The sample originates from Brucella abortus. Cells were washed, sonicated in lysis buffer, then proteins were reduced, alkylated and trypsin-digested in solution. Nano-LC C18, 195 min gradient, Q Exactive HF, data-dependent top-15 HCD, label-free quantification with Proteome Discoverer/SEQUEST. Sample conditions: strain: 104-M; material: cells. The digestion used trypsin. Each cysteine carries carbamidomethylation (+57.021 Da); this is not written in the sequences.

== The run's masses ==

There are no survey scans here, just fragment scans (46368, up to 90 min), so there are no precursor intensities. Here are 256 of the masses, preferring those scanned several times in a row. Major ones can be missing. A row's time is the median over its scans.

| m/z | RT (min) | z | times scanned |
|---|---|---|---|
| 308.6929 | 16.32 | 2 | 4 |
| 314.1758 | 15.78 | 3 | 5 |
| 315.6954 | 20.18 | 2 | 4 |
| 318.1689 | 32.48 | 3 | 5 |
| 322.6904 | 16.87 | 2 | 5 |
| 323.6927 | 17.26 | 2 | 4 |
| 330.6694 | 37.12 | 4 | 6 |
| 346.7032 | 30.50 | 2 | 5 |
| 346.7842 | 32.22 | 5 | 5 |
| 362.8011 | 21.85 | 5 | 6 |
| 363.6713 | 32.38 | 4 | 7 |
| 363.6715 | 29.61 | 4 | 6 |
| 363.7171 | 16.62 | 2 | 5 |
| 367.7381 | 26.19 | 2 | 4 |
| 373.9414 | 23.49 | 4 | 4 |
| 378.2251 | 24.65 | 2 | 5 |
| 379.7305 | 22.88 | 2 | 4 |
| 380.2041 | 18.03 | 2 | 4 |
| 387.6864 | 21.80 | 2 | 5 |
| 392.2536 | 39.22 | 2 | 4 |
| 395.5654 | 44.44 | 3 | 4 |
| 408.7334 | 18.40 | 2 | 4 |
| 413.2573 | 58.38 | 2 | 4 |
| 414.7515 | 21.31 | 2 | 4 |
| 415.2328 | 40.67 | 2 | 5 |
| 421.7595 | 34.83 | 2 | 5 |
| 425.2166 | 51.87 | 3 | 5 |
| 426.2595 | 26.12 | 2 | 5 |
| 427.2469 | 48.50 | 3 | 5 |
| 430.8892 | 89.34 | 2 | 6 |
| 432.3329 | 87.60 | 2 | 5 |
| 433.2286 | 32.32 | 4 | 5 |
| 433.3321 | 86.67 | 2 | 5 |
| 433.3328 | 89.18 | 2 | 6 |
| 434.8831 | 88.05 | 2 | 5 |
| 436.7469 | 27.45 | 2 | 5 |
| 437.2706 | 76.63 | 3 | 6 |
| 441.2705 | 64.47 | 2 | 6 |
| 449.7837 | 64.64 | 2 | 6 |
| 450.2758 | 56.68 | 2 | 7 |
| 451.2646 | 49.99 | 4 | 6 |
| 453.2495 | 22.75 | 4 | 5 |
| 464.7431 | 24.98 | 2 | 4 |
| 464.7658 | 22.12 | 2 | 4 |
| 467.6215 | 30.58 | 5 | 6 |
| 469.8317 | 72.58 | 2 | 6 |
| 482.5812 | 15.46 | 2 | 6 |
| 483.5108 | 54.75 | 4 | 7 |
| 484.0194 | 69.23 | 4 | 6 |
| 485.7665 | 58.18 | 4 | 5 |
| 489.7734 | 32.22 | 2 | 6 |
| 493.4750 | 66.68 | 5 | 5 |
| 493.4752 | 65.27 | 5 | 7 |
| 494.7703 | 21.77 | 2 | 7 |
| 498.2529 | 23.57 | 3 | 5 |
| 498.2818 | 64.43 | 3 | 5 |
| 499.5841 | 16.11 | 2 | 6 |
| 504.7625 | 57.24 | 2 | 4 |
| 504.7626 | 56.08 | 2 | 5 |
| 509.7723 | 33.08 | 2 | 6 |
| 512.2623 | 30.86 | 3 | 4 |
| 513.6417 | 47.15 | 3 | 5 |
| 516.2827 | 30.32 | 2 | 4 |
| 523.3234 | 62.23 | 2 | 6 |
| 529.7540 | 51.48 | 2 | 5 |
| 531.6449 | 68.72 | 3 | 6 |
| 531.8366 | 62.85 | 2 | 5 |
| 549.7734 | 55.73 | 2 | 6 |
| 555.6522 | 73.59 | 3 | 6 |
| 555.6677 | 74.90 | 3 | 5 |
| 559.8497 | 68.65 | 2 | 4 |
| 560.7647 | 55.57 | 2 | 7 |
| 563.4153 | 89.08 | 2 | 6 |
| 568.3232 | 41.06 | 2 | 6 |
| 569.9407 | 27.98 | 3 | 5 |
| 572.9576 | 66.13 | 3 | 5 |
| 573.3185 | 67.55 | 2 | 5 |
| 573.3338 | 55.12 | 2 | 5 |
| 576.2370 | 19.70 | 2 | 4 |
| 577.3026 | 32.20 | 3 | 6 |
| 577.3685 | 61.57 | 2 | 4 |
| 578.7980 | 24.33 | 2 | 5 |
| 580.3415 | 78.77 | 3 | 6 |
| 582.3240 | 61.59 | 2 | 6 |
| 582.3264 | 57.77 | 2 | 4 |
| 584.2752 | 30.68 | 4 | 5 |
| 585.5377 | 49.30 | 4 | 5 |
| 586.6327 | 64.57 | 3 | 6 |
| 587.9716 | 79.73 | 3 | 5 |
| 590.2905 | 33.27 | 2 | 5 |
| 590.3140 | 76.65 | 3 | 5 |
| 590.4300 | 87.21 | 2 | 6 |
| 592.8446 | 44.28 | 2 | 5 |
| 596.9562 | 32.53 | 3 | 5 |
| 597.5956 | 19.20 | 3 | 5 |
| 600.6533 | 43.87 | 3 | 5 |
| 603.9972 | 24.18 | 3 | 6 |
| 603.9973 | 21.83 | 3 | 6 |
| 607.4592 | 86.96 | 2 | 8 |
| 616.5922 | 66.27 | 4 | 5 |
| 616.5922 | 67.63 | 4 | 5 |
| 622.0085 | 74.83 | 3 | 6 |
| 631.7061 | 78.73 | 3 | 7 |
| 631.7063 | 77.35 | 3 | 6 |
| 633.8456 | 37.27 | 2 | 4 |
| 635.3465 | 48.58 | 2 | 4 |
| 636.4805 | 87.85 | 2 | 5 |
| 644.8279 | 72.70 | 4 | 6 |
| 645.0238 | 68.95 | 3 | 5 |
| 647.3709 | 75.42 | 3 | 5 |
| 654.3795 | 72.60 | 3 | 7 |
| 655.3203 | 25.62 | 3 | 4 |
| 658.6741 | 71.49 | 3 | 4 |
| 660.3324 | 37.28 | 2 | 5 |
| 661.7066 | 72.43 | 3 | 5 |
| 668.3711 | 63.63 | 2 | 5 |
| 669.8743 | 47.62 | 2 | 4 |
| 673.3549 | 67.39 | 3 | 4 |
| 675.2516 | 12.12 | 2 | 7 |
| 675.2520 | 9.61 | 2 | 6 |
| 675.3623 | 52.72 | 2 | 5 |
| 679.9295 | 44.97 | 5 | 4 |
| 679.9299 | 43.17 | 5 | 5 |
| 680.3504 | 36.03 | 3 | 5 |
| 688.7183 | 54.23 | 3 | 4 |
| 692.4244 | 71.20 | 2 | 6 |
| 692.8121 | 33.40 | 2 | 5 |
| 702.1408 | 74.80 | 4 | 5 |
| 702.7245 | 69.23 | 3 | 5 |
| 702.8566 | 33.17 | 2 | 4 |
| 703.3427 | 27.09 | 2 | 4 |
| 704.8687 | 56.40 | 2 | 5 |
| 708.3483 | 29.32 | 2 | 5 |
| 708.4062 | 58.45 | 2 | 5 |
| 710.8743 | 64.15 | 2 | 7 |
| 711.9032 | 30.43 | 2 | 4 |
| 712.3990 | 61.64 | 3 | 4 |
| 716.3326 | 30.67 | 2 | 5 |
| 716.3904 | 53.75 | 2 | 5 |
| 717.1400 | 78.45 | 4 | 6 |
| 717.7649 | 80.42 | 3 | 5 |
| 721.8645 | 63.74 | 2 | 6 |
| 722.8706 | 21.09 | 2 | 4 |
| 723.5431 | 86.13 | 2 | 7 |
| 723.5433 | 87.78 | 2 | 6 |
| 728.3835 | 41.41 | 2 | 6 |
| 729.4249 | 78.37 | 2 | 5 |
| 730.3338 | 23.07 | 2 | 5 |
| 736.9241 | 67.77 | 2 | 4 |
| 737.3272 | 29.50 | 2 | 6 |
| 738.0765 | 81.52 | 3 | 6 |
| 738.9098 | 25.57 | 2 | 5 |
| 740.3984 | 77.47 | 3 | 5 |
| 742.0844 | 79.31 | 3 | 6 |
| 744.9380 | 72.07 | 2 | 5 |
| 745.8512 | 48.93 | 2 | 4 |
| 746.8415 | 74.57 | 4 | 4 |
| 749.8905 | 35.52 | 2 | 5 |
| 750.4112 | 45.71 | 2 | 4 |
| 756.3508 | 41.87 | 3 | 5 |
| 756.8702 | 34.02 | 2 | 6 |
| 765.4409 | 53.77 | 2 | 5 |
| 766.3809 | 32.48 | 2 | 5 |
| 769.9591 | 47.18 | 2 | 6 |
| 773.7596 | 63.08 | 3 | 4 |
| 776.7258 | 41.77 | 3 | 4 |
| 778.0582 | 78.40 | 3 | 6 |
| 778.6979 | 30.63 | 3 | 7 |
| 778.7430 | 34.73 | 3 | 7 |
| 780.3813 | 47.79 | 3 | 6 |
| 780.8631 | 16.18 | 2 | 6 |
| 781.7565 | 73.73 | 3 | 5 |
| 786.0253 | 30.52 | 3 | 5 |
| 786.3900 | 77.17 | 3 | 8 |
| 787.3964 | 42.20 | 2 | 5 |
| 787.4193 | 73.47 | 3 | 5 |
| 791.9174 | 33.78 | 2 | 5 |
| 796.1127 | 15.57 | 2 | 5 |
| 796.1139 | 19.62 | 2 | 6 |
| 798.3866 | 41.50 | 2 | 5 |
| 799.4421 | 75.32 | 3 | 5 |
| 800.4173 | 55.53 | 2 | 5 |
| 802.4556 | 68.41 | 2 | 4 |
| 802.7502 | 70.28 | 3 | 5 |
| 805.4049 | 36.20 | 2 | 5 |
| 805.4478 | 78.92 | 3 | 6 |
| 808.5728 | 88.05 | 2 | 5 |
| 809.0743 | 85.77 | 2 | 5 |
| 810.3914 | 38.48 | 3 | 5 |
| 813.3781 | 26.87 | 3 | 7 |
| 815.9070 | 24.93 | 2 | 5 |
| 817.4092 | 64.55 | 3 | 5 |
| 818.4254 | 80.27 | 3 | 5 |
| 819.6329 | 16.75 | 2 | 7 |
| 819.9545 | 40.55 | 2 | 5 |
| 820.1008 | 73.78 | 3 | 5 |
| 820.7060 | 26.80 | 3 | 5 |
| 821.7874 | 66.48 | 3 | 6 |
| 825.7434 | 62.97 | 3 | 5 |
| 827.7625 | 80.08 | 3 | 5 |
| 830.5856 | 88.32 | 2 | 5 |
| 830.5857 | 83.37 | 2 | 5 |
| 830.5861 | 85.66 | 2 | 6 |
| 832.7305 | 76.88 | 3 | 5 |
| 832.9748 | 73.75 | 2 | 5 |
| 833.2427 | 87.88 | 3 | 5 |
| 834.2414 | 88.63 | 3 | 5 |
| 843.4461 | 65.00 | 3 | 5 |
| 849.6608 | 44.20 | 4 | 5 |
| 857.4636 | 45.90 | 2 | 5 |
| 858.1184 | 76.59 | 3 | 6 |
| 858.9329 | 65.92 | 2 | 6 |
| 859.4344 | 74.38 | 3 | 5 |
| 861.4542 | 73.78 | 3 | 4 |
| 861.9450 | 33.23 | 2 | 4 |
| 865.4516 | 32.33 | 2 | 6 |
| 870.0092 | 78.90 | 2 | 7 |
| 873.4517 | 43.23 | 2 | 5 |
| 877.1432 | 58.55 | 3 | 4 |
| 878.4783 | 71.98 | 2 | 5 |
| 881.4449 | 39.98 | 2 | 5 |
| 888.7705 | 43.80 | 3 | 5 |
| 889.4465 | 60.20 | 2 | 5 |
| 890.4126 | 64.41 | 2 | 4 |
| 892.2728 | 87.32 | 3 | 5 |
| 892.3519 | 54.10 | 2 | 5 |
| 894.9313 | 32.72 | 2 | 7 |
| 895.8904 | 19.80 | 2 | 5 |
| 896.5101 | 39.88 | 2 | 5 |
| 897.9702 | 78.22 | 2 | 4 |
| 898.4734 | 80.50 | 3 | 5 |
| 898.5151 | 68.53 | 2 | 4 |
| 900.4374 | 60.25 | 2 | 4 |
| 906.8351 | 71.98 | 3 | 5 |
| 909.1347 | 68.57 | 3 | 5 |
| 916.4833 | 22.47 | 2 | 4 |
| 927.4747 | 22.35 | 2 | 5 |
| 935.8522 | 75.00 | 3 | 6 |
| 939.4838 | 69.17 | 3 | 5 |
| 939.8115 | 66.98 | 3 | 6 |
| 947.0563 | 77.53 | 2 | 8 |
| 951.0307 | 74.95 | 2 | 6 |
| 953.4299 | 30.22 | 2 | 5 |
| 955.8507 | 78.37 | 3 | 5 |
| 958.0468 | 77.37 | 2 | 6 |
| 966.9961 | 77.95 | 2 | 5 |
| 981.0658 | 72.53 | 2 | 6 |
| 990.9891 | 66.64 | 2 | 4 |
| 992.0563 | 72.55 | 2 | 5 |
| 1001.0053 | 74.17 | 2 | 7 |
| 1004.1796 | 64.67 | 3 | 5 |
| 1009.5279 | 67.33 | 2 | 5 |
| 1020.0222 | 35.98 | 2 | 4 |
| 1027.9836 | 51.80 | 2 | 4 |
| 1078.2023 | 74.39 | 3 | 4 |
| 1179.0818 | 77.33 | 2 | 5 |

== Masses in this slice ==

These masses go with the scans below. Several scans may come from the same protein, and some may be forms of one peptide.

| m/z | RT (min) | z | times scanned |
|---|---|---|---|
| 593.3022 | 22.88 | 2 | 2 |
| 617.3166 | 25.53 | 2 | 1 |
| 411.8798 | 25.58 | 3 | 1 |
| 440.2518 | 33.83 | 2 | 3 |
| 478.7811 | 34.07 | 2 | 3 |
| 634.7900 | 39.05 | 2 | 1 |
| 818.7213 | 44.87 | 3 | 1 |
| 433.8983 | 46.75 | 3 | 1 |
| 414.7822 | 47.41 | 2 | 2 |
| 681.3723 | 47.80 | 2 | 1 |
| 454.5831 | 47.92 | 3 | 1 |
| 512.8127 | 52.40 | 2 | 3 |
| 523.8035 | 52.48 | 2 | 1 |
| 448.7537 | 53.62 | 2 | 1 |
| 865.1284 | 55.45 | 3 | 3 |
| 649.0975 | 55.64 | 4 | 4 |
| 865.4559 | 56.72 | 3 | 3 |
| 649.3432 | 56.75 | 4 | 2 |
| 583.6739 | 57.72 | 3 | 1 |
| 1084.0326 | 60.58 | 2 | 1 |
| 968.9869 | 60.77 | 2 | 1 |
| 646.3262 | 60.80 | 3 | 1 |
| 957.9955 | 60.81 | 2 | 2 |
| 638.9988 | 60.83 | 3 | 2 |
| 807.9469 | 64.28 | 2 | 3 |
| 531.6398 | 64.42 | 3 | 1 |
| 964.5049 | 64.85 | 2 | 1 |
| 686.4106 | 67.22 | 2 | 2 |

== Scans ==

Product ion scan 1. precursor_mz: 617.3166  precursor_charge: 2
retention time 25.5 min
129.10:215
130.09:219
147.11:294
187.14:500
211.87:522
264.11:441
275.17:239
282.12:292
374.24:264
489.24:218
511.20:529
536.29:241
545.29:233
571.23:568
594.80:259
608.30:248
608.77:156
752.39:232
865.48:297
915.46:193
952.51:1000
Peak identities: y(1) +K = 147.11, y(3) +GA = 275.17, y(4) +V = 374.24, y(7) +TNY = 752.39, y(8) +L = 865.48, y(9) +S = 952.51, y(10)++ +H = 545.29, b(3) +SGH = 282.12, y(1)-H2O = 129.10, y(1)-NH3 = 130.09, y(10)-H2O++ = 536.29, b(3)-H2O = 264.11, parent-H2O++ = 608.30
ID: SGHSLTNYVGAK
Estimated probability: 0.99
Runners-up: -

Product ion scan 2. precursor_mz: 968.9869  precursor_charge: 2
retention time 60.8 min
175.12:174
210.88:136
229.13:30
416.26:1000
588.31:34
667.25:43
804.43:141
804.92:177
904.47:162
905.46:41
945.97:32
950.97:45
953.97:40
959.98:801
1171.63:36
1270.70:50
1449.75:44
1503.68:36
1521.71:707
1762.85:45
Peak identities: no ion series assigned
ID: none found

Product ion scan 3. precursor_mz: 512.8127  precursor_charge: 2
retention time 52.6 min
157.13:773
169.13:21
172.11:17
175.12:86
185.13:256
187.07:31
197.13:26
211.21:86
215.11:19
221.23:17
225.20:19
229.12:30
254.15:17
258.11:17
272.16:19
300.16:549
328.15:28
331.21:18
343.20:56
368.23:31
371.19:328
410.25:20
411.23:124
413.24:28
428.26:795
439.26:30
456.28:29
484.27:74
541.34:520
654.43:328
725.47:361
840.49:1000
Peak identities: y(1) +R = 175.12, y(3) +VG = 331.21, y(4) +P = 428.26, y(5) +I = 541.34, y(6) +L = 654.43, y(7) +A = 725.47, y(8) +D = 840.49, b(2) +AI = 185.13, b(3) +D = 300.16, b(4) +A = 371.19, b(5) +L = 484.27, y(2)-NH3 = 215.11, y(4)-H2O = 410.25, y(4)-NH3 = 411.23, a(2) = 157.13, a(3) = 272.16, a(4) = 343.20, a(5) = 456.28, internal PV-CO = 169.13, internal DA = 187.07, internal PV = 197.13, internal ID = 229.12, internal PVG = 254.15, internal IDAL = 413.24
ID: AIDALIPVGR
Estimated probability: 0.99
Runners-up: -

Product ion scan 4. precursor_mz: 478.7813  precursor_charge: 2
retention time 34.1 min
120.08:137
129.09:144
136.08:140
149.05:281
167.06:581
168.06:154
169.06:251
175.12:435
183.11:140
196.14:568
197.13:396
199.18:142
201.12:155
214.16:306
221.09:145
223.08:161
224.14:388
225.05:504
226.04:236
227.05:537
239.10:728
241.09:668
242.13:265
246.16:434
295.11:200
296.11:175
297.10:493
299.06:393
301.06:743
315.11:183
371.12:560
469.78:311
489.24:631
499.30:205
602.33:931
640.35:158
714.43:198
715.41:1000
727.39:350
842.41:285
Peak identities: y(2) +AR = 246.16, y(4) +NE = 489.24, y(5) +I = 602.33, y(6) +I = 715.41, b(2)-H2O = 224.14, a(2) = 214.16, parent-H2O++ = 469.78
ID: QLIINEAR
Estimated probability: 0.99
Runners-up: -

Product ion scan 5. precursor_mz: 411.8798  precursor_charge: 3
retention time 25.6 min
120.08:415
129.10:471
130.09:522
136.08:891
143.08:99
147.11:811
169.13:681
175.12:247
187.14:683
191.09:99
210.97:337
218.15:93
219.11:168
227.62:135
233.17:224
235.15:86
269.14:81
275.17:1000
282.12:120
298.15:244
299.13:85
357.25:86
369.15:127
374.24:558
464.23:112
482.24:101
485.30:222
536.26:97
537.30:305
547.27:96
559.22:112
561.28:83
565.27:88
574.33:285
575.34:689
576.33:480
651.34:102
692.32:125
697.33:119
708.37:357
Same neutral mass as scan 1, in a different charge state and at about the same time. Shared peaks include scan 1's b(3), y(1), y(3) and y(4).
Peak identities: y(1) +K = 147.11, y(2) +A = 218.15, y(3) +G = 275.17, y(4) +V = 374.24, y(5) +Y = 537.30, y(6) +N = 651.34, b(3) +SGH = 282.12, b(4) +S = 369.15, b(5) +L = 482.24, b(7) +TN = 697.33, y(1)-H2O = 129.10, y(1)-NH3 = 130.09, b(5)-H2O = 464.23, b(6)-H2O = 565.27, imm Y = 136.08
ID: SGHSLTNYVGAK
Estimated probability: 0.99
Runners-up: -

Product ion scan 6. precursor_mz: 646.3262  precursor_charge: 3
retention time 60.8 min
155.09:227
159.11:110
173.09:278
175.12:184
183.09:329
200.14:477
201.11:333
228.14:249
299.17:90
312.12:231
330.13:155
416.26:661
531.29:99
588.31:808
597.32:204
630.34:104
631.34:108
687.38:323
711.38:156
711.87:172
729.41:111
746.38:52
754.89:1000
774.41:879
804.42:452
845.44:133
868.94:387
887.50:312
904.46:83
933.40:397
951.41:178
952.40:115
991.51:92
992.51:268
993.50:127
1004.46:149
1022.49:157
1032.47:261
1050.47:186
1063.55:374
Peak identities: y(1) +R = 175.12, y(4) +GIA = 416.26, y(5) +D = 531.29, y(6) +G = 588.31, y(7) +V = 687.38, y(8) +S = 774.41, y(9) +L = 887.50, y(14)++ = 711.38, y(15)++ +S = 754.89, y(16)++ +V = 804.42, y(17)++ +E = 868.94, y(18)++ +A = 904.46, b(3) +EAE = 330.13, b(9) = 951.41, b(10) +V = 1050.47, y(15)-NH3++ = 746.38, b(3)-H2O = 312.12, b(9)-H2O = 933.40, b(10)-H2O = 1032.47, a(2) = 173.09, internal QV-CO = 200.14, internal QV = 228.14, y(14)++ iso1 = 711.87
ID: EAEVSEVGQVLSVGDGIAR with a sodium ion in place of a proton (+21.982 Da); the site is not settled
Estimated probability: 0.90
Runners-up: -

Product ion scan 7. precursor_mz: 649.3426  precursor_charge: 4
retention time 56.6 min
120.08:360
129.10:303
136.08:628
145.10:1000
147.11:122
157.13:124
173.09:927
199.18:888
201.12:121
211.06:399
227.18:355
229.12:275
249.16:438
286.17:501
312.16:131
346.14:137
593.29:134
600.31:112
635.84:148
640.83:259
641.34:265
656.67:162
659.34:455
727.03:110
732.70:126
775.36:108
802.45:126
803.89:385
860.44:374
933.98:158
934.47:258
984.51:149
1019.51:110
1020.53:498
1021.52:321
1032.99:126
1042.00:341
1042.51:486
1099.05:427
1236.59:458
Peak identities: y(1) +K = 147.11, y(6) = 659.34, y(11) = 1236.59, y(14)++ +NQK = 803.89, y(15)++ +L = 860.44, y(16)++ +F = 933.98, y(17)++ +T = 984.51, y(17)+++ = 656.67, y(18)++ +D = 1042.00, y(19)+++ +L = 732.70, b(2) +TA = 173.09, b(3) +I = 286.17, y(1)-H2O = 129.10, y(6)-H2O = 641.34, y(18)-H2O++ = 1032.99, a(2) = 145.10, internal II-CO = 199.18, internal LD-CO = 201.12, internal II = 227.18, internal LD = 229.12, imm F = 120.08, y(18)++ iso1 = 1042.51
ID: TAIILDTFLNQKPIHDN(deam)GPDKDK
Estimated probability: 0.95
Runners-up: -

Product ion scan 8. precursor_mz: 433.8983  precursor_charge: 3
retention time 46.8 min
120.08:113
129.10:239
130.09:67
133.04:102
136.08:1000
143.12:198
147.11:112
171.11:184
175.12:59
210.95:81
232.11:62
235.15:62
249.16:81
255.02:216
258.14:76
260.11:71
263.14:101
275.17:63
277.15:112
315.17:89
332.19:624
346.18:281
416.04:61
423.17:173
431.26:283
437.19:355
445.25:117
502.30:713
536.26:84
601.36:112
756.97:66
Peak identities: y(1) +K = 147.11, y(2) +Q = 275.17, y(3) +G = 332.19, y(4) +V = 431.26, y(5) +A = 502.30, y(6) +V = 601.36, b(2) +LY = 277.15, b(3) +C = 437.19, b(4) +V = 536.26, y(1)-H2O = 129.10, y(1)-NH3 = 130.09, y(2)-NH3 = 258.14, y(3)-NH3 = 315.17, a(2) = 249.16, internal VA-CO = 143.12, internal VA = 171.11, internal CV-CO = 232.11, internal VY-CO = 235.15, internal CV = 260.11, internal VY = 263.14, internal YCV = 423.17, imm C(cam) = 133.04, imm Y = 136.08
ID: LYCVYVAVGQK
Estimated probability: 0.99
Runners-up: -

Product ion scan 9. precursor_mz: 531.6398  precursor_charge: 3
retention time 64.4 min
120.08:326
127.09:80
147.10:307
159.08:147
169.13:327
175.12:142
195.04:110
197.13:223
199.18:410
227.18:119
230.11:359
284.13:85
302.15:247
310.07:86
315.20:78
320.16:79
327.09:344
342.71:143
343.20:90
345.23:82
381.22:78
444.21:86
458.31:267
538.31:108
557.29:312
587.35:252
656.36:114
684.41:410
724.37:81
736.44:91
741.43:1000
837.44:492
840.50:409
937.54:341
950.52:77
Peak identities: y(1) +R = 175.12, y(3) +LG = 345.23, y(4) +L = 458.31, y(5) +E = 587.35, y(6) +P = 684.41, y(6)++ = 342.71, y(7) +G = 741.43, y(8) +V = 840.50, y(9) +P = 937.54, b(2) +TG = 159.08, b(3) +A = 230.11, b(4) +I = 343.20, b(6) +VD = 557.29, b(7) +V = 656.36, a(4) = 315.20, internal VP-CO = 169.13, internal VP = 197.13, internal LL-CO = 199.18, internal LL = 227.18, internal GPE = 284.13
ID: TGAIVDVPVGPELLGR
Estimated probability: 0.99
Runners-up: -

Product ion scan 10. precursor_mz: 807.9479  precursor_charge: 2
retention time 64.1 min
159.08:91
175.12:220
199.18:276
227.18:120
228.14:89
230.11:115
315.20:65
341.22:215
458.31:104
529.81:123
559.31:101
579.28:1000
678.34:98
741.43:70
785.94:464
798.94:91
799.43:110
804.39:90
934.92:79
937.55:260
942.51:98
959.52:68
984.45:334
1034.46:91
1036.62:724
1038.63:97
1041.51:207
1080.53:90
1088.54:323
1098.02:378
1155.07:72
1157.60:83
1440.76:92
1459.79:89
Peak identities: y(1) +R = 175.12, y(4) +LLG = 458.31, y(7) +GPE = 741.43, y(9) +PV = 937.55, y(10) +V = 1036.62, b(2) +TG = 159.08, b(3) +A = 230.11, b(6) +IVD(na) = 579.28, b(7) +V = 678.34, b(15) = 1440.76, parent-H2O++ = 798.94, parent-NH3++ = 799.43, internal LL-CO = 199.18, internal LL = 227.18, internal GAIV = 341.22
ID: TGAIVDVPVGPELLGR with a sodium ion in place of a proton (+21.982 Da) (unlocalised)
Estimated probability: 0.40
Runners-up: other - 0.60

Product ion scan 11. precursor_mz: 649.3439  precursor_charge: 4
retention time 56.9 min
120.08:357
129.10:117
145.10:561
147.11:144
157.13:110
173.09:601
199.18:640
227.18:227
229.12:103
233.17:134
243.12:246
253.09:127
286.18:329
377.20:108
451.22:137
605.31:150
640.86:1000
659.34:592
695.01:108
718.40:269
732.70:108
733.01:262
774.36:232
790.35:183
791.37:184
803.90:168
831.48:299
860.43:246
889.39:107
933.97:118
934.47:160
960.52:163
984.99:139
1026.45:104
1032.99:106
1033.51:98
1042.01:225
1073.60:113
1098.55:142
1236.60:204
Same precursor as scan 7 and at about the same time. Recurring here: scan 7's y(1), y(6), y(11), y(14)++, y(15)++, y(16)++, y(18)++ and y(19)+++.
Peak identities: y(1) +K = 147.11, y(6) = 659.34, y(7) +N(deam) = 774.36, y(8) +D = 889.39, y(9) +H = 1026.45, y(11) +PI = 1236.60, y(14)++ +NQK = 803.90, y(15)++ +L = 860.43, y(16)++ +F = 933.97, y(18)++ +DT = 1042.01, y(18)+++ = 695.01, y(19)++ +L = 1098.55, y(19)+++ = 732.70, b(2) +TA = 173.09, b(3) +I = 286.18, y(1)-H2O = 129.10, a(2) = 145.10, internal II-CO = 199.18, internal II = 227.18, internal LD = 229.12, internal HD = 253.09, imm F = 120.08, y(16)++ iso1 = 934.47
ID: TAIILDTFLNQKPIHDN(deam)GPDKDK
Estimated probability: 0.98
Runners-up: -

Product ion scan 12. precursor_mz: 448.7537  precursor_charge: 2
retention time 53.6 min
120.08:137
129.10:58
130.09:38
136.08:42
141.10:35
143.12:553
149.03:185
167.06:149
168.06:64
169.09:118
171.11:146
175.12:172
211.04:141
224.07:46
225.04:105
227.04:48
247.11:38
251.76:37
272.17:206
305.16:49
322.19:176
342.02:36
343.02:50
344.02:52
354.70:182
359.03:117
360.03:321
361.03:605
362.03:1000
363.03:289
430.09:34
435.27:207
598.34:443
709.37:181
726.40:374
Peak identities: y(1) +R = 175.12, y(2) +F = 322.19, y(3) +L = 435.27, y(4) +Y = 598.34, y(5) +Q = 726.40, b(2) +GL = 171.11, y(2)-NH3 = 305.16, y(5)-NH3 = 709.37, a(2) = 143.12, imm F = 120.08, imm Y = 136.08
ID: GLQYLFR
Estimated probability: 0.99
Runners-up: -

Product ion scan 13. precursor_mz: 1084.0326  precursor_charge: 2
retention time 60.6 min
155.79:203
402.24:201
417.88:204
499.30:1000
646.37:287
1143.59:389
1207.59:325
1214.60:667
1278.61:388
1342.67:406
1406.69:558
Peak identities: y(4) = 402.24, y(5) +P = 499.30, y(6) +F = 646.37, y(11) = 1207.59, y(12) +A = 1278.61, y(13) +Q = 1406.69, y(11)-CH4SO = 1143.59, y(13)-CH4SO = 1342.67
ID: VYGLDNVQAGEM(ox)VEFPGGIR
Estimated probability: 0.90
Runners-up: -

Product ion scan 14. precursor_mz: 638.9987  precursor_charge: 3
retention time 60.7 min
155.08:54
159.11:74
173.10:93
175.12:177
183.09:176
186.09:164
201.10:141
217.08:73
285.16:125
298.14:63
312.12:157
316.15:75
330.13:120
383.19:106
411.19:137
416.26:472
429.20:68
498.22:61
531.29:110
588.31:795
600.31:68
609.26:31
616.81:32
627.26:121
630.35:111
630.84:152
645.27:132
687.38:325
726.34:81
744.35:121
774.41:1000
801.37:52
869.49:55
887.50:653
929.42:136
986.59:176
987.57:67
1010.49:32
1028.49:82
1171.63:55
Against scan 6, this peptide measures about 21.98 Da lighter. Recurring here: that scan's b(3), y(1), y(4), y(5), y(6), y(7), y(8) and y(9). Shifted by that mass: that scan's b(9) to 929.42, b(10) to 1028.49.
Peak identities: y(1) +R = 175.12, y(4) +GIA = 416.26, y(5) +D = 531.29, y(6) +G = 588.31, y(7) +V = 687.38, y(8) +S = 774.41, y(9) +L = 887.50, b(3) +EAE = 330.13, b(4) +V = 429.20, b(6) +SE = 645.27, b(7) +V = 744.35, b(8) +G = 801.37, b(9) +Q = 929.42, b(10) +V = 1028.49, y(9)-H2O = 869.49, b(3)-H2O = 312.12, b(4)-H2O = 411.19, b(5)-H2O = 498.22, b(6)-H2O = 627.26, b(7)-H2O = 726.34, b(10)-H2O = 1010.49, internal GQ = 186.09, internal SE = 217.08, internal VGQ = 285.16, internal EVS-H2O = 298.14, internal EVS = 316.15
ID: EAEVSEVGQVLSVGDGIAR
Estimated probability: 0.99
Runners-up: -

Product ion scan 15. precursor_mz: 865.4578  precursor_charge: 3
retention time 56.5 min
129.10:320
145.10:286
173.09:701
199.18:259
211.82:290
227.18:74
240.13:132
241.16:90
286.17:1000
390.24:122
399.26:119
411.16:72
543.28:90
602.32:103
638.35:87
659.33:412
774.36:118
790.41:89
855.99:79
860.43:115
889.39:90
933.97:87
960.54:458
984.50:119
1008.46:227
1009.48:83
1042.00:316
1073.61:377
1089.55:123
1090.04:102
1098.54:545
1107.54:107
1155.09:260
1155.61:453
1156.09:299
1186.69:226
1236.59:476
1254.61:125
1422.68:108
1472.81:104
Same neutral mass as scan 11, in a different charge state and at about the same time. Recurring here: that scan's y(6), y(7), y(8), y(11), y(15)++, y(16)++, y(18)++ and y(19)++.
Peak identities: y(3) +KDK = 390.24, y(5) +PD = 602.32, y(6) +G = 659.33, y(7) +N(deam) = 774.36, y(8) +D = 889.39, y(11) +PIH = 1236.59, y(15)++ = 860.43, y(16)++ +F = 933.97, y(17)++ +T = 984.50, y(18)++ +D = 1042.00, y(19)++ +L = 1098.54, y(20)++ +I = 1155.09, b(2) +TA = 173.09, b(3) +I = 286.17, b(4) +I = 399.26, y(1)-H2O = 129.10, y(9)-H2O = 1008.46, y(19)-H2O++ = 1089.55, y(19)-NH3++ = 1090.04, a(2) = 145.10, internal II-CO = 199.18, internal II = 227.18
ID: TAIILDTFLNQKPIHDN(deam)GPDKDK
Estimated probability: 0.99
Runners-up: -

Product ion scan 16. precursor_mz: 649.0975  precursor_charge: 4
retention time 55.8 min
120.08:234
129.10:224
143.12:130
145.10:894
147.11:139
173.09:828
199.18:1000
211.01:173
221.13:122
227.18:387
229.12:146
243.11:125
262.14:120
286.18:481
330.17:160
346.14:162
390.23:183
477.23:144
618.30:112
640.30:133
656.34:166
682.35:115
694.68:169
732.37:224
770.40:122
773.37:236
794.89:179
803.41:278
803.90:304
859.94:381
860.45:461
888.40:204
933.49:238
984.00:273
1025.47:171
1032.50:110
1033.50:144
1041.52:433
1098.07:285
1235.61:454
Against scan 7, this peptide measures about 0.98 Da lighter. Recurring here: scan 7's b(2), b(3) and y(1). Moved by the same mass, divided by the ion's charge: that scan's y(11) to 1235.61, y(14)++ to 803.41, y(15)++ to 859.94, y(16)++ to 933.49, y(17)++ to 984.00.
Peak identities: y(1) +K = 147.11, y(2) +D = 262.14, y(3) +K = 390.23, y(7) = 773.37, y(8) +D = 888.40, y(9) +H = 1025.47, y(11) +PI = 1235.61, y(11)++ = 618.30, y(12)++ +K = 682.35, y(14)++ +NQ = 803.41, y(15)++ +L = 859.94, y(16)++ +F = 933.49, y(17)++ +T = 984.00, y(17)+++ = 656.34, y(18)++ +D = 1041.52, y(18)+++ = 694.68, y(19)++ +L = 1098.07, y(19)+++ = 732.37, b(2) +TA = 173.09, b(3) +I = 286.18, y(1)-H2O = 129.10, y(14)-NH3++ = 794.89, y(18)-H2O++ = 1032.50, a(2) = 145.10, internal II-CO = 199.18, internal II = 227.18, internal LD = 229.12, internal NQ = 243.11, internal LDT = 330.17, internal LDTF = 477.23, imm F = 120.08, y(14)++ iso1 = 803.90, y(15)++ iso1 = 860.45
ID: TAIILDTFLNQKPIHDNGPDKDK
Estimated probability: 0.99
Runners-up: -

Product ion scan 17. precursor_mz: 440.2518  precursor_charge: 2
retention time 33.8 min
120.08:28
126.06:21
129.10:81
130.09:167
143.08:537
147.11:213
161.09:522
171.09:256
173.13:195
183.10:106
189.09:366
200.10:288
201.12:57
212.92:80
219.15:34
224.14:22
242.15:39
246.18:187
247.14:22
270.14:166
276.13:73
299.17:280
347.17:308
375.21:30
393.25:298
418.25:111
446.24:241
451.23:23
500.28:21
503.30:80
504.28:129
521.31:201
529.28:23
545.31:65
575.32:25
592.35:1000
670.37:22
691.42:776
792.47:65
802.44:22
Peak identities: y(1) +K = 147.11, y(2) +V = 246.18, y(3) +F = 393.25, y(4) +Q = 521.31, y(5) +A = 592.35, y(6) +V = 691.42, y(7) +T = 792.47, b(2) +ST = 189.09, y(1)-H2O = 129.10, y(4)-H2O = 503.30, y(4)-NH3 = 504.28, y(5)-NH3 = 575.32, b(3)-H2O = 270.14, a(2) = 161.09, internal TV-CO = 173.13, internal AQ = 200.10, internal TV = 201.12, internal FV-CO = 219.15, internal FV = 247.14, internal QF = 276.13, internal VAQ = 299.17, internal AQF = 347.17, internal VAQF = 446.24, imm F = 120.08
ID: STVAQFVK
Estimated probability: 0.99
Runners-up: -

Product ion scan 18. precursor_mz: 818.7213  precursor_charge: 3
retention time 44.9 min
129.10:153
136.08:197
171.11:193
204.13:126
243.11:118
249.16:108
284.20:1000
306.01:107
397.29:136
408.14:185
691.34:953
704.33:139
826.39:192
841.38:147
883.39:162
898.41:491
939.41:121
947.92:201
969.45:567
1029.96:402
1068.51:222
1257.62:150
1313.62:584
Peak identities: y(6) = 704.33, y(7) +H = 841.38, y(8) +G = 898.41, y(9) +A = 969.45, y(10) +V = 1068.51, y(13) +GTS = 1313.62, y(17)++ = 883.39, y(18)++ +E = 947.92, b(2) +IG = 171.11, b(3) +I = 284.20, b(4) +I = 397.29, y(1)-H2O = 129.10, y(18)-NH3++ = 939.41, internal YED = 408.14, imm Y = 136.08
ID: IGIIYEDSSYGTSVAGHQEDNAK
Estimated probability: 0.99
Runners-up: -

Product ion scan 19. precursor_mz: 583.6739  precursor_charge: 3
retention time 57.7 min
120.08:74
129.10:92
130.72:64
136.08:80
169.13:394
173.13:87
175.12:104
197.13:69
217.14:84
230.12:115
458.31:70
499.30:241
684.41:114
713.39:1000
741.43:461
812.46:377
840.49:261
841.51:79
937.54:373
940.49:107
Relative to scan 9, this peptide measures about 156.10 Da heavier. Recurring here: scan 9's y(1), y(4), y(6), y(7), y(8) and y(9). Shifted by that mass: that scan's b(4) to 499.30 (b(5) here), b(6) to 713.39 (b(7) here), b(7) to 812.46 (b(8) here).
Peak identities: y(1) +R = 175.12, y(4) +LLG = 458.31, y(6) +PE = 684.41, y(7) +G = 741.43, y(8) +V = 840.49, y(9) +P = 937.54, b(5) = 499.30, b(7) +VD = 713.39, b(8) +V = 812.46, internal VP-CO = 169.13, internal VP = 197.13, internal TGA = 230.12
ID: RTGAIVDVPVGPELLGR
Estimated probability: 0.99
Runners-up: -

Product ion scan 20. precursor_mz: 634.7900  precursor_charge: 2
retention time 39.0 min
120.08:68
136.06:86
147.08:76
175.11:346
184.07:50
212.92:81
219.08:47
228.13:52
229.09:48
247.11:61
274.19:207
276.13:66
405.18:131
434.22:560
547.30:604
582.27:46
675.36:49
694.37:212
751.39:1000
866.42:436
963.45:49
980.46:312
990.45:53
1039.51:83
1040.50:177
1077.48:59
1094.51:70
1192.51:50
Peak identities: y(2) +VR = 274.19, y(3) +C = 434.22, y(4) +I = 547.30, y(5) +F = 694.37, y(6) +G = 751.39, y(7) +D = 866.42, y(8) +N = 980.46, y(9) +N = 1094.51, y(9)-NH3 = 1077.48, y(10)-H2O++ = 582.27, a(2) = 147.08, internal NN = 229.09, imm F = 120.08
ID: SSNNDGFICVR
Estimated probability: 0.99
Runners-up: -

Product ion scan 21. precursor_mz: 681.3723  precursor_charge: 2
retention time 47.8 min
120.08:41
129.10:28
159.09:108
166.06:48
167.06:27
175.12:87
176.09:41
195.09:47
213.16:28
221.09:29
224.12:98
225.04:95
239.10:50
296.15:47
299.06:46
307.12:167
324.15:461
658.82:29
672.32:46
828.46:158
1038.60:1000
Peak identities: y(1) +R = 175.12, y(7) = 828.46, y(9) +PL = 1038.60, b(2) +WH = 324.15, a(2) = 296.15, imm W = 159.09
ID: WHPLPEVSQLR
Estimated probability: 0.90
Runners-up: -

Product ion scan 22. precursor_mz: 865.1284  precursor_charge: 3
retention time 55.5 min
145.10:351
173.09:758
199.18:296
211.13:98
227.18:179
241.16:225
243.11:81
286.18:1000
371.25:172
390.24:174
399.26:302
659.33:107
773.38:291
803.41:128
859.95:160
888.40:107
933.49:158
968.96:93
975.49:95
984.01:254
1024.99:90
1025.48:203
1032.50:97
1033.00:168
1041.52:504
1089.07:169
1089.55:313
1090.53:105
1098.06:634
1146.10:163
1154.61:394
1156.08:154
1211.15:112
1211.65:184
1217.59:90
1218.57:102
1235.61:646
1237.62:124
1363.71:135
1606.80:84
The same neutral mass as scan 16, in a different charge state and at about the same time. Recurring here: that scan's y(9), y(11), y(14)++, y(15)++, y(16)++, y(17)++, y(18)++ and y(19)++.
Peak identities: y(3) +KDK = 390.24, y(6) +GPD = 659.33, y(7) +N = 773.38, y(8) +D = 888.40, y(9) +H = 1025.48, y(11) +PI = 1235.61, y(12) +K = 1363.71, y(14)++ +NQ = 803.41, y(15)++ +L = 859.95, y(16)++ +F = 933.49, y(17)++ +T = 984.01, y(18)++ +D = 1041.52, y(19)++ +L = 1098.06, y(20)++ +I = 1154.61, y(21)++ +I = 1211.15, b(2) +TA = 173.09, b(3) +I = 286.18, b(4) +I = 399.26, y(11)-H2O = 1217.59, y(11)-NH3 = 1218.57, y(17)-NH3++ = 975.49, y(18)-H2O++ = 1032.50, y(18)-NH3++ = 1033.00, y(19)-H2O++ = 1089.07, y(19)-NH3++ = 1089.55, y(20)-NH3++ = 1146.10, a(2) = 145.10, internal II-CO = 199.18, internal II = 227.18, internal NQ = 243.11, y(21)++ iso1 = 1211.65
ID: TAIILDTFLNQKPIHDNGPDKDK
Estimated probability: 0.99
Runners-up: -

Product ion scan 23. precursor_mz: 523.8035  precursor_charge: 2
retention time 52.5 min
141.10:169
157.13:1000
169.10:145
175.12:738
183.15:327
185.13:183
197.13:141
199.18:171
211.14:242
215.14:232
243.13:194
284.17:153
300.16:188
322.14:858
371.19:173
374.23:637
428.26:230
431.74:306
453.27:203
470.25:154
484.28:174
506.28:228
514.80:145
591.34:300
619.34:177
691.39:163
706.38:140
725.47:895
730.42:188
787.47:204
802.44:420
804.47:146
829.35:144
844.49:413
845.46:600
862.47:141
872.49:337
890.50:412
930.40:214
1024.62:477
Peak identities: no ion series assigned
ID: unknown

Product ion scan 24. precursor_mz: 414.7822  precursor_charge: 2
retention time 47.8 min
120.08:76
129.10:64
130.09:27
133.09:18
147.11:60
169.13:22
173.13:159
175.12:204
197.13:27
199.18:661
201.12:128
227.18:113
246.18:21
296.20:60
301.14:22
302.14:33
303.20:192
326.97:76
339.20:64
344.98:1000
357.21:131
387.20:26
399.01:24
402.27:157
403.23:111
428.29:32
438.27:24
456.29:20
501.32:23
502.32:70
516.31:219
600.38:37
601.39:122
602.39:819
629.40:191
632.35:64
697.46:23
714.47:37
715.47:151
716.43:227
Peak identities: y(1) +K = 147.11, y(2) +V = 246.18, y(3) +G = 303.20, y(4) +V = 402.27, y(6) +SL = 602.39, y(7) +I = 715.47, b(2) +LI = 227.18, y(1)-H2O = 129.10, y(1)-NH3 = 130.09, y(7)-H2O = 697.46, b(3)-H2O = 296.20, a(2) = 199.18, internal IS-CO = 173.13, internal IS = 201.12, internal SLVG = 357.21
ID: LISLVGVK
Estimated probability: 0.99
Runners-up: -

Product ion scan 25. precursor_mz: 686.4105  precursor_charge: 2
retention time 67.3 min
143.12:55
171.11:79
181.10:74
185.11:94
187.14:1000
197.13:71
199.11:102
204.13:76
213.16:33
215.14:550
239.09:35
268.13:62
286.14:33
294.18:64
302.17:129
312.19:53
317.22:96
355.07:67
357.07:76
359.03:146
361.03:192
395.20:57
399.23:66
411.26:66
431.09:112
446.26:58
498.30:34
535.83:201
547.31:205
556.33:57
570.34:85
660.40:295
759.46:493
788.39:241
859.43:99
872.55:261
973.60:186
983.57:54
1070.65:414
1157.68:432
Peak identities: no ion series assigned
ID: unknown

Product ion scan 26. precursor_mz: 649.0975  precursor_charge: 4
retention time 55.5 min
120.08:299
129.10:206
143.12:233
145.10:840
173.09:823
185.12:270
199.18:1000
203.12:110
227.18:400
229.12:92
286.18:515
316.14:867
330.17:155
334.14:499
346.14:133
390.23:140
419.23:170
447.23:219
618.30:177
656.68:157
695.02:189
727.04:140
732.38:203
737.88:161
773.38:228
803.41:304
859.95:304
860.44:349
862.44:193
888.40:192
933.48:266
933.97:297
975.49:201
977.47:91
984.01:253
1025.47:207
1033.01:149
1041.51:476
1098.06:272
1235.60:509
The same precursor as scan 16 and at about the same time. Shared peaks include scan 16's y(11)++, y(14)++, y(15)++, y(16)++, y(17)++, y(18)++, y(19)++ and y(19)+++.
Peak identities: y(3) +KDK = 390.23, y(7) = 773.38, y(8) +D = 888.40, y(9) +H = 1025.47, y(11) +PI = 1235.60, y(11)++ = 618.30, y(14)++ +NQK = 803.41, y(15)++ +L = 859.95, y(16)++ +F = 933.48, y(17)++ +T = 984.01, y(18)++ +D = 1041.51, y(19)++ +L = 1098.06, y(19)+++ = 732.38, b(2) +TA = 173.09, b(3) +I = 286.18, y(1)-H2O = 129.10, y(17)-NH3++ = 975.49, y(18)-NH3++ = 1033.01, a(2) = 145.10, internal II-CO = 199.18, internal II = 227.18, internal LD = 229.12, internal LDT = 330.17, imm F = 120.08, y(15)++ iso1 = 860.44
ID: TAIILDTFLNQKPIHDNGPDKDK
Estimated probability: 0.99
Runners-up: -

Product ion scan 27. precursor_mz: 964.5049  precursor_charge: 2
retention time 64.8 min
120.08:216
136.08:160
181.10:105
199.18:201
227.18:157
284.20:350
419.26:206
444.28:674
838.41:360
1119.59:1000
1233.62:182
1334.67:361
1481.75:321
Peak identities: y(4) = 444.28, y(7) +CAY = 838.41, y(10) +PAI = 1119.59, y(11) +N = 1233.62, y(12) +T = 1334.67, y(13) +F = 1481.75, b(2) +LL = 227.18, b(3) +G = 284.20, a(2) = 199.18, imm F = 120.08, imm Y = 136.08
ID: LLGYFTNPAICAYPTVK
Estimated probability: 0.99
Runners-up: -

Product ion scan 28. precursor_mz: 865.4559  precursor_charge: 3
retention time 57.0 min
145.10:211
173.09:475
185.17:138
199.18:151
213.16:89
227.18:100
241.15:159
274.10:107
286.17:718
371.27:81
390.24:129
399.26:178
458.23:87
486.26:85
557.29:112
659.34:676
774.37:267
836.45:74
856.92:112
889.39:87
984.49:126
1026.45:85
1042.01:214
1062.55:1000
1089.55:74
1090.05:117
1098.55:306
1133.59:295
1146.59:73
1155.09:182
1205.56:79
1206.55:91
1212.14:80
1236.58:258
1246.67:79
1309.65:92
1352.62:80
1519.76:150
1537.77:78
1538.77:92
The same neutral mass as scan 11, at another charge and at about the same time. The peaks in common include that scan's b(3), y(6), y(7), y(8), y(9), y(11), y(18)++ and y(19)++.
Peak identities: y(3) +KDK = 390.24, y(6) +GPD = 659.34, y(7) +N(deam) = 774.37, y(8) +D = 889.39, y(9) +H = 1026.45, y(11) +PI = 1236.58, y(17)++ = 984.49, y(18)++ +D = 1042.01, y(19)++ +L = 1098.55, y(20)++ +I = 1155.09, b(2) +TA = 173.09, b(3) +I = 286.17, b(4) +I = 399.26, y(19)-H2O++ = 1089.55, y(19)-NH3++ = 1090.05, y(20)-NH3++ = 1146.59, a(2) = 145.10, a(4) = 371.27, internal II-CO = 199.18, internal II = 227.18
ID: TAIILDTFLNQKPIHDN(deam)GPDKDK
Estimated probability: 0.98
Runners-up: -

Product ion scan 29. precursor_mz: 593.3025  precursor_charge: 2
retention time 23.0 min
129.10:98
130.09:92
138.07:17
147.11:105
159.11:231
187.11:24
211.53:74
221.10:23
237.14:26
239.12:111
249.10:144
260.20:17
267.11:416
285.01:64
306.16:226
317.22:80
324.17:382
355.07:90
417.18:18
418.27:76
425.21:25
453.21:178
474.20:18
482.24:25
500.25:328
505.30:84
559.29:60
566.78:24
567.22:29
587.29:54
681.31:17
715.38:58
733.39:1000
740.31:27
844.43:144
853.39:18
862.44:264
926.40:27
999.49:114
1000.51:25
Peak identities: y(1) +K = 147.11, y(2) +L = 260.20, y(3) +G = 317.22, y(4) +T = 418.27, y(5) +S = 505.30, y(7) +PM = 733.39, y(8) +E = 862.44, y(9) +H = 999.49, y(9)++ = 500.25, b(2) +SV = 187.11, b(3) +H = 324.17, b(4) +E = 453.21, b(6) +PM = 681.31, b(9) +STG = 926.40, y(1)-H2O = 129.10, y(1)-NH3 = 130.09, y(7)-H2O = 715.38, y(8)-H2O = 844.43, b(3)-H2O = 306.16, a(2) = 159.11, a(4) = 425.21, internal VH = 237.14, internal HE-CO = 239.12, internal HE-H2O = 249.10, internal HE = 267.11, internal PMST = 417.18, internal PMSTG = 474.20, internal PMSTGL = 587.29
ID: SVHEPMSTGLK
Estimated probability: 0.99
Runners-up: -

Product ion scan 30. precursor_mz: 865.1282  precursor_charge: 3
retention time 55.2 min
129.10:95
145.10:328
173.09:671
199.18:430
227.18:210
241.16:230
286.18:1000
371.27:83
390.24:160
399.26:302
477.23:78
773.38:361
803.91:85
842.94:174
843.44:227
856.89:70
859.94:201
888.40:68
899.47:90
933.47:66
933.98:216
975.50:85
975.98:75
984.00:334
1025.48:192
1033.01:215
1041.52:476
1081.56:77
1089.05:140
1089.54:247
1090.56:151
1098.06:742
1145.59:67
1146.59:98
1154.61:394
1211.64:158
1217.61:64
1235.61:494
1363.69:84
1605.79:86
The same precursor as scan 22 and at about the same time. The peaks in common include that scan's y(11), y(12), y(15)++, y(16)++, y(17)++, y(18)++, y(19)++ and y(20)++.
Peak identities: y(3) +KDK = 390.24, y(7) = 773.38, y(8) +D = 888.40, y(11) +PIH = 1235.61, y(12) +K = 1363.69, y(14) +NQ = 1605.79, y(15)++ +L = 859.94, y(16)++ +F = 933.47, y(17)++ +T = 984.00, y(18)++ +D = 1041.52, y(19)++ +L = 1098.06, y(20)++ +I = 1154.61, b(2) +TA = 173.09, b(3) +I = 286.18, b(4) +I = 399.26, y(1)-H2O = 129.10, y(11)-H2O = 1217.61, y(17)-NH3++ = 975.50, y(18)-NH3++ = 1033.01, y(19)-H2O++ = 1089.05, y(19)-NH3++ = 1089.54, y(20)-H2O++ = 1145.59, a(2) = 145.10, a(4) = 371.27, internal II-CO = 199.18, internal II = 227.18, internal LDTF = 477.23
ID: TAIILDTFLNQKPIHDNGPDKDK
Estimated probability: 0.99
Runners-up: -

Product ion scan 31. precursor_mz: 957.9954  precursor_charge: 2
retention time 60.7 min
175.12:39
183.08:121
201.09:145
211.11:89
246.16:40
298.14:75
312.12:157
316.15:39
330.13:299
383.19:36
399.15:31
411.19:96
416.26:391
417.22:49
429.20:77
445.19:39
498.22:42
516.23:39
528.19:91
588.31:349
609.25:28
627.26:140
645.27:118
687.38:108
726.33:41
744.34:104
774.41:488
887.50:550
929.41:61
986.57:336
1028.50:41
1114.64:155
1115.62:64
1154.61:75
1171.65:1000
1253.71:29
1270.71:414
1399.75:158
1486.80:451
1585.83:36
The same neutral mass as scan 14, in a different charge state and at about the same time. The peaks in common include scan 14's b(7), b(10), y(1), y(4), y(6), y(7), y(8) and y(9).
Peak identities: y(1) +R = 175.12, y(2) +A = 246.16, y(4) +GI = 416.26, y(6) +GD = 588.31, y(7) +V = 687.38, y(8) +S = 774.41, y(9) +L = 887.50, y(10) +V = 986.57, y(12) +GQ = 1171.65, y(13) +V = 1270.71, y(14) +E = 1399.75, y(15) +S = 1486.80, b(2) +EA = 201.09, b(3) +E = 330.13, b(4) +V = 429.20, b(5) +S = 516.23, b(6) +E = 645.27, b(7) +V = 744.34, b(10) +GQV = 1028.50, b(3)-H2O = 312.12, b(4)-H2O = 411.19, b(5)-H2O = 498.22, b(6)-H2O = 627.26, b(7)-H2O = 726.33, internal EVS-H2O = 298.14, internal EVS = 316.15, internal EVSE = 445.19
ID: EAEVSEVGQVLSVGDGIAR
Estimated probability: 0.99
Runners-up: -

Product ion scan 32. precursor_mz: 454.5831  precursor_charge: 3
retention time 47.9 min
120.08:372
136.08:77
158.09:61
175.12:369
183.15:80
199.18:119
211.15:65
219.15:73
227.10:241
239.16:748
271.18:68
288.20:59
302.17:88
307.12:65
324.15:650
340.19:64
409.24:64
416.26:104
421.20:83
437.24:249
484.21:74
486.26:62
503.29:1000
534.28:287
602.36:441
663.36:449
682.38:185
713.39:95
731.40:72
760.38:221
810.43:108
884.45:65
Peak identities: y(1) +R = 175.12, y(2) +L = 288.20, y(3) +Q = 416.26, y(4) +S = 503.29, y(5) +V = 602.36, y(6) +E = 731.40, b(2) +WH = 324.15, b(3) +P = 421.20, b(4) +L = 534.28, b(6) +PE = 760.38, y(1)-NH3 = 158.09, y(2)-NH3 = 271.18, y(4)-NH3 = 486.26, y(6)-H2O = 713.39, internal PL-CO = 183.15, internal PL = 211.15, internal PE = 227.10, internal LPE = 340.19, internal PLPE = 437.24
ID: WHPLPEVSQLR
Estimated probability: 0.99
Runners-up: -

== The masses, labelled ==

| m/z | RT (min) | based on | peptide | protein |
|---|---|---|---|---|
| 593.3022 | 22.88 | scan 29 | SVHEPMSTGLK | atpA |
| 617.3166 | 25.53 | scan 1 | SGHSLTNYVGAK | BruAb2_0809 |
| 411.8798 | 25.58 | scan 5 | SGHSLTNYVGAK | BruAb2_0809 |
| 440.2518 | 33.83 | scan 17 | STVAQFVK | atpA |
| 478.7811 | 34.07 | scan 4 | QLIINEAR | Lipoprotein (Q57DV4) |
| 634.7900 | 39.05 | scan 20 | SSNNDGFICVR | Lipoprotein (Q57DV4) |
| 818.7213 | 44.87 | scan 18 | IGIIYEDSSYGTSVAGHQEDNAK | BruAb2_0809 |
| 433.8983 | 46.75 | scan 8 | LYCVYVAVGQK | atpA |
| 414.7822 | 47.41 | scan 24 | LISLVGVK | BruAb2_0809 |
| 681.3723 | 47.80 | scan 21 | WHPLPEVSQLR | Lipoprotein (Q57DV4) |
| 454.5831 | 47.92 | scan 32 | WHPLPEVSQLR | Lipoprotein (Q57DV4) |
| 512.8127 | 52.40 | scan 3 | AIDALIPVGR | atpA |
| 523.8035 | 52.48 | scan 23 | not assigned | - |
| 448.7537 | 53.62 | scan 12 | GLQYLFR | BruAb2_0809 |
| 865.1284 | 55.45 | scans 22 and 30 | TAIILDTFLNQKPIHDNGPDKDK | atpA |
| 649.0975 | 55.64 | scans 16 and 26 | TAIILDTFLNQKPIHDNGPDKDK | atpA |
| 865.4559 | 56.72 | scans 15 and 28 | TAIILDTFLNQKPIHDN(deam)GPDKDK | atpA |
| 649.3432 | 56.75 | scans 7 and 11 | TAIILDTFLNQKPIHDN(deam)GPDKDK | atpA |
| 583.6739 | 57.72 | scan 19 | RTGAIVDVPVGPELLGR | atpA |
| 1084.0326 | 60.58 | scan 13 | VYGLDNVQAGEM(ox)VEFPGGIR | atpA |
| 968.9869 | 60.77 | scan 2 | not assigned | - |
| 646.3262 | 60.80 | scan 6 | EAEVSEVGQVLSVGDGIAR + a sodium ion in place of a proton (+21.982 Da) (site open) | atpA |
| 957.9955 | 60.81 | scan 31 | EAEVSEVGQVLSVGDGIAR | atpA |
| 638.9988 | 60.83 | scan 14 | EAEVSEVGQVLSVGDGIAR | atpA |
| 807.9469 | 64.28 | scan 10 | TGAIVDVPVGPELLGR plus a sodium ion in place of a proton (+21.982 Da), site not determined (only a guess) | atpA, if the peptide is right |
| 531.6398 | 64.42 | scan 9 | TGAIVDVPVGPELLGR | atpA |
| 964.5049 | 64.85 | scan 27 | LLGYFTNPAICAYPTVK | Lipoprotein (Q57DV4) |
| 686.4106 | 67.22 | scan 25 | not assigned | - |

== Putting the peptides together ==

- Scans 1, 5, 12, 18 and 24: 4 peptides of Leu/Ile/Val-binding protein homolog 8 (BruAb2_0809, Q577I2). These scans cover residues 89-96, 135-141, 174-196 and 315-326 of its 403 residues.
- Scans 3, 6, 7, 8, 9, 11, 13, 14, 15, 16, 17, 19, 22, 26, 28, 29, 30 and 31: 9 peptides of ATP synthase subunit alpha (atpA, Q57B86). These scans cover residues 22-60, 90-106, 141-161, 176-209 and 211-218 of its 509 residues. Scan 10 may belong here too.
- Scans 4, 20, 21, 27 and 32: 4 peptides of Lipoprotein (BruAb1_0813, Q57DV4). These scans cover residues 39-46, 69-79 and 104-131 of its 133 residues.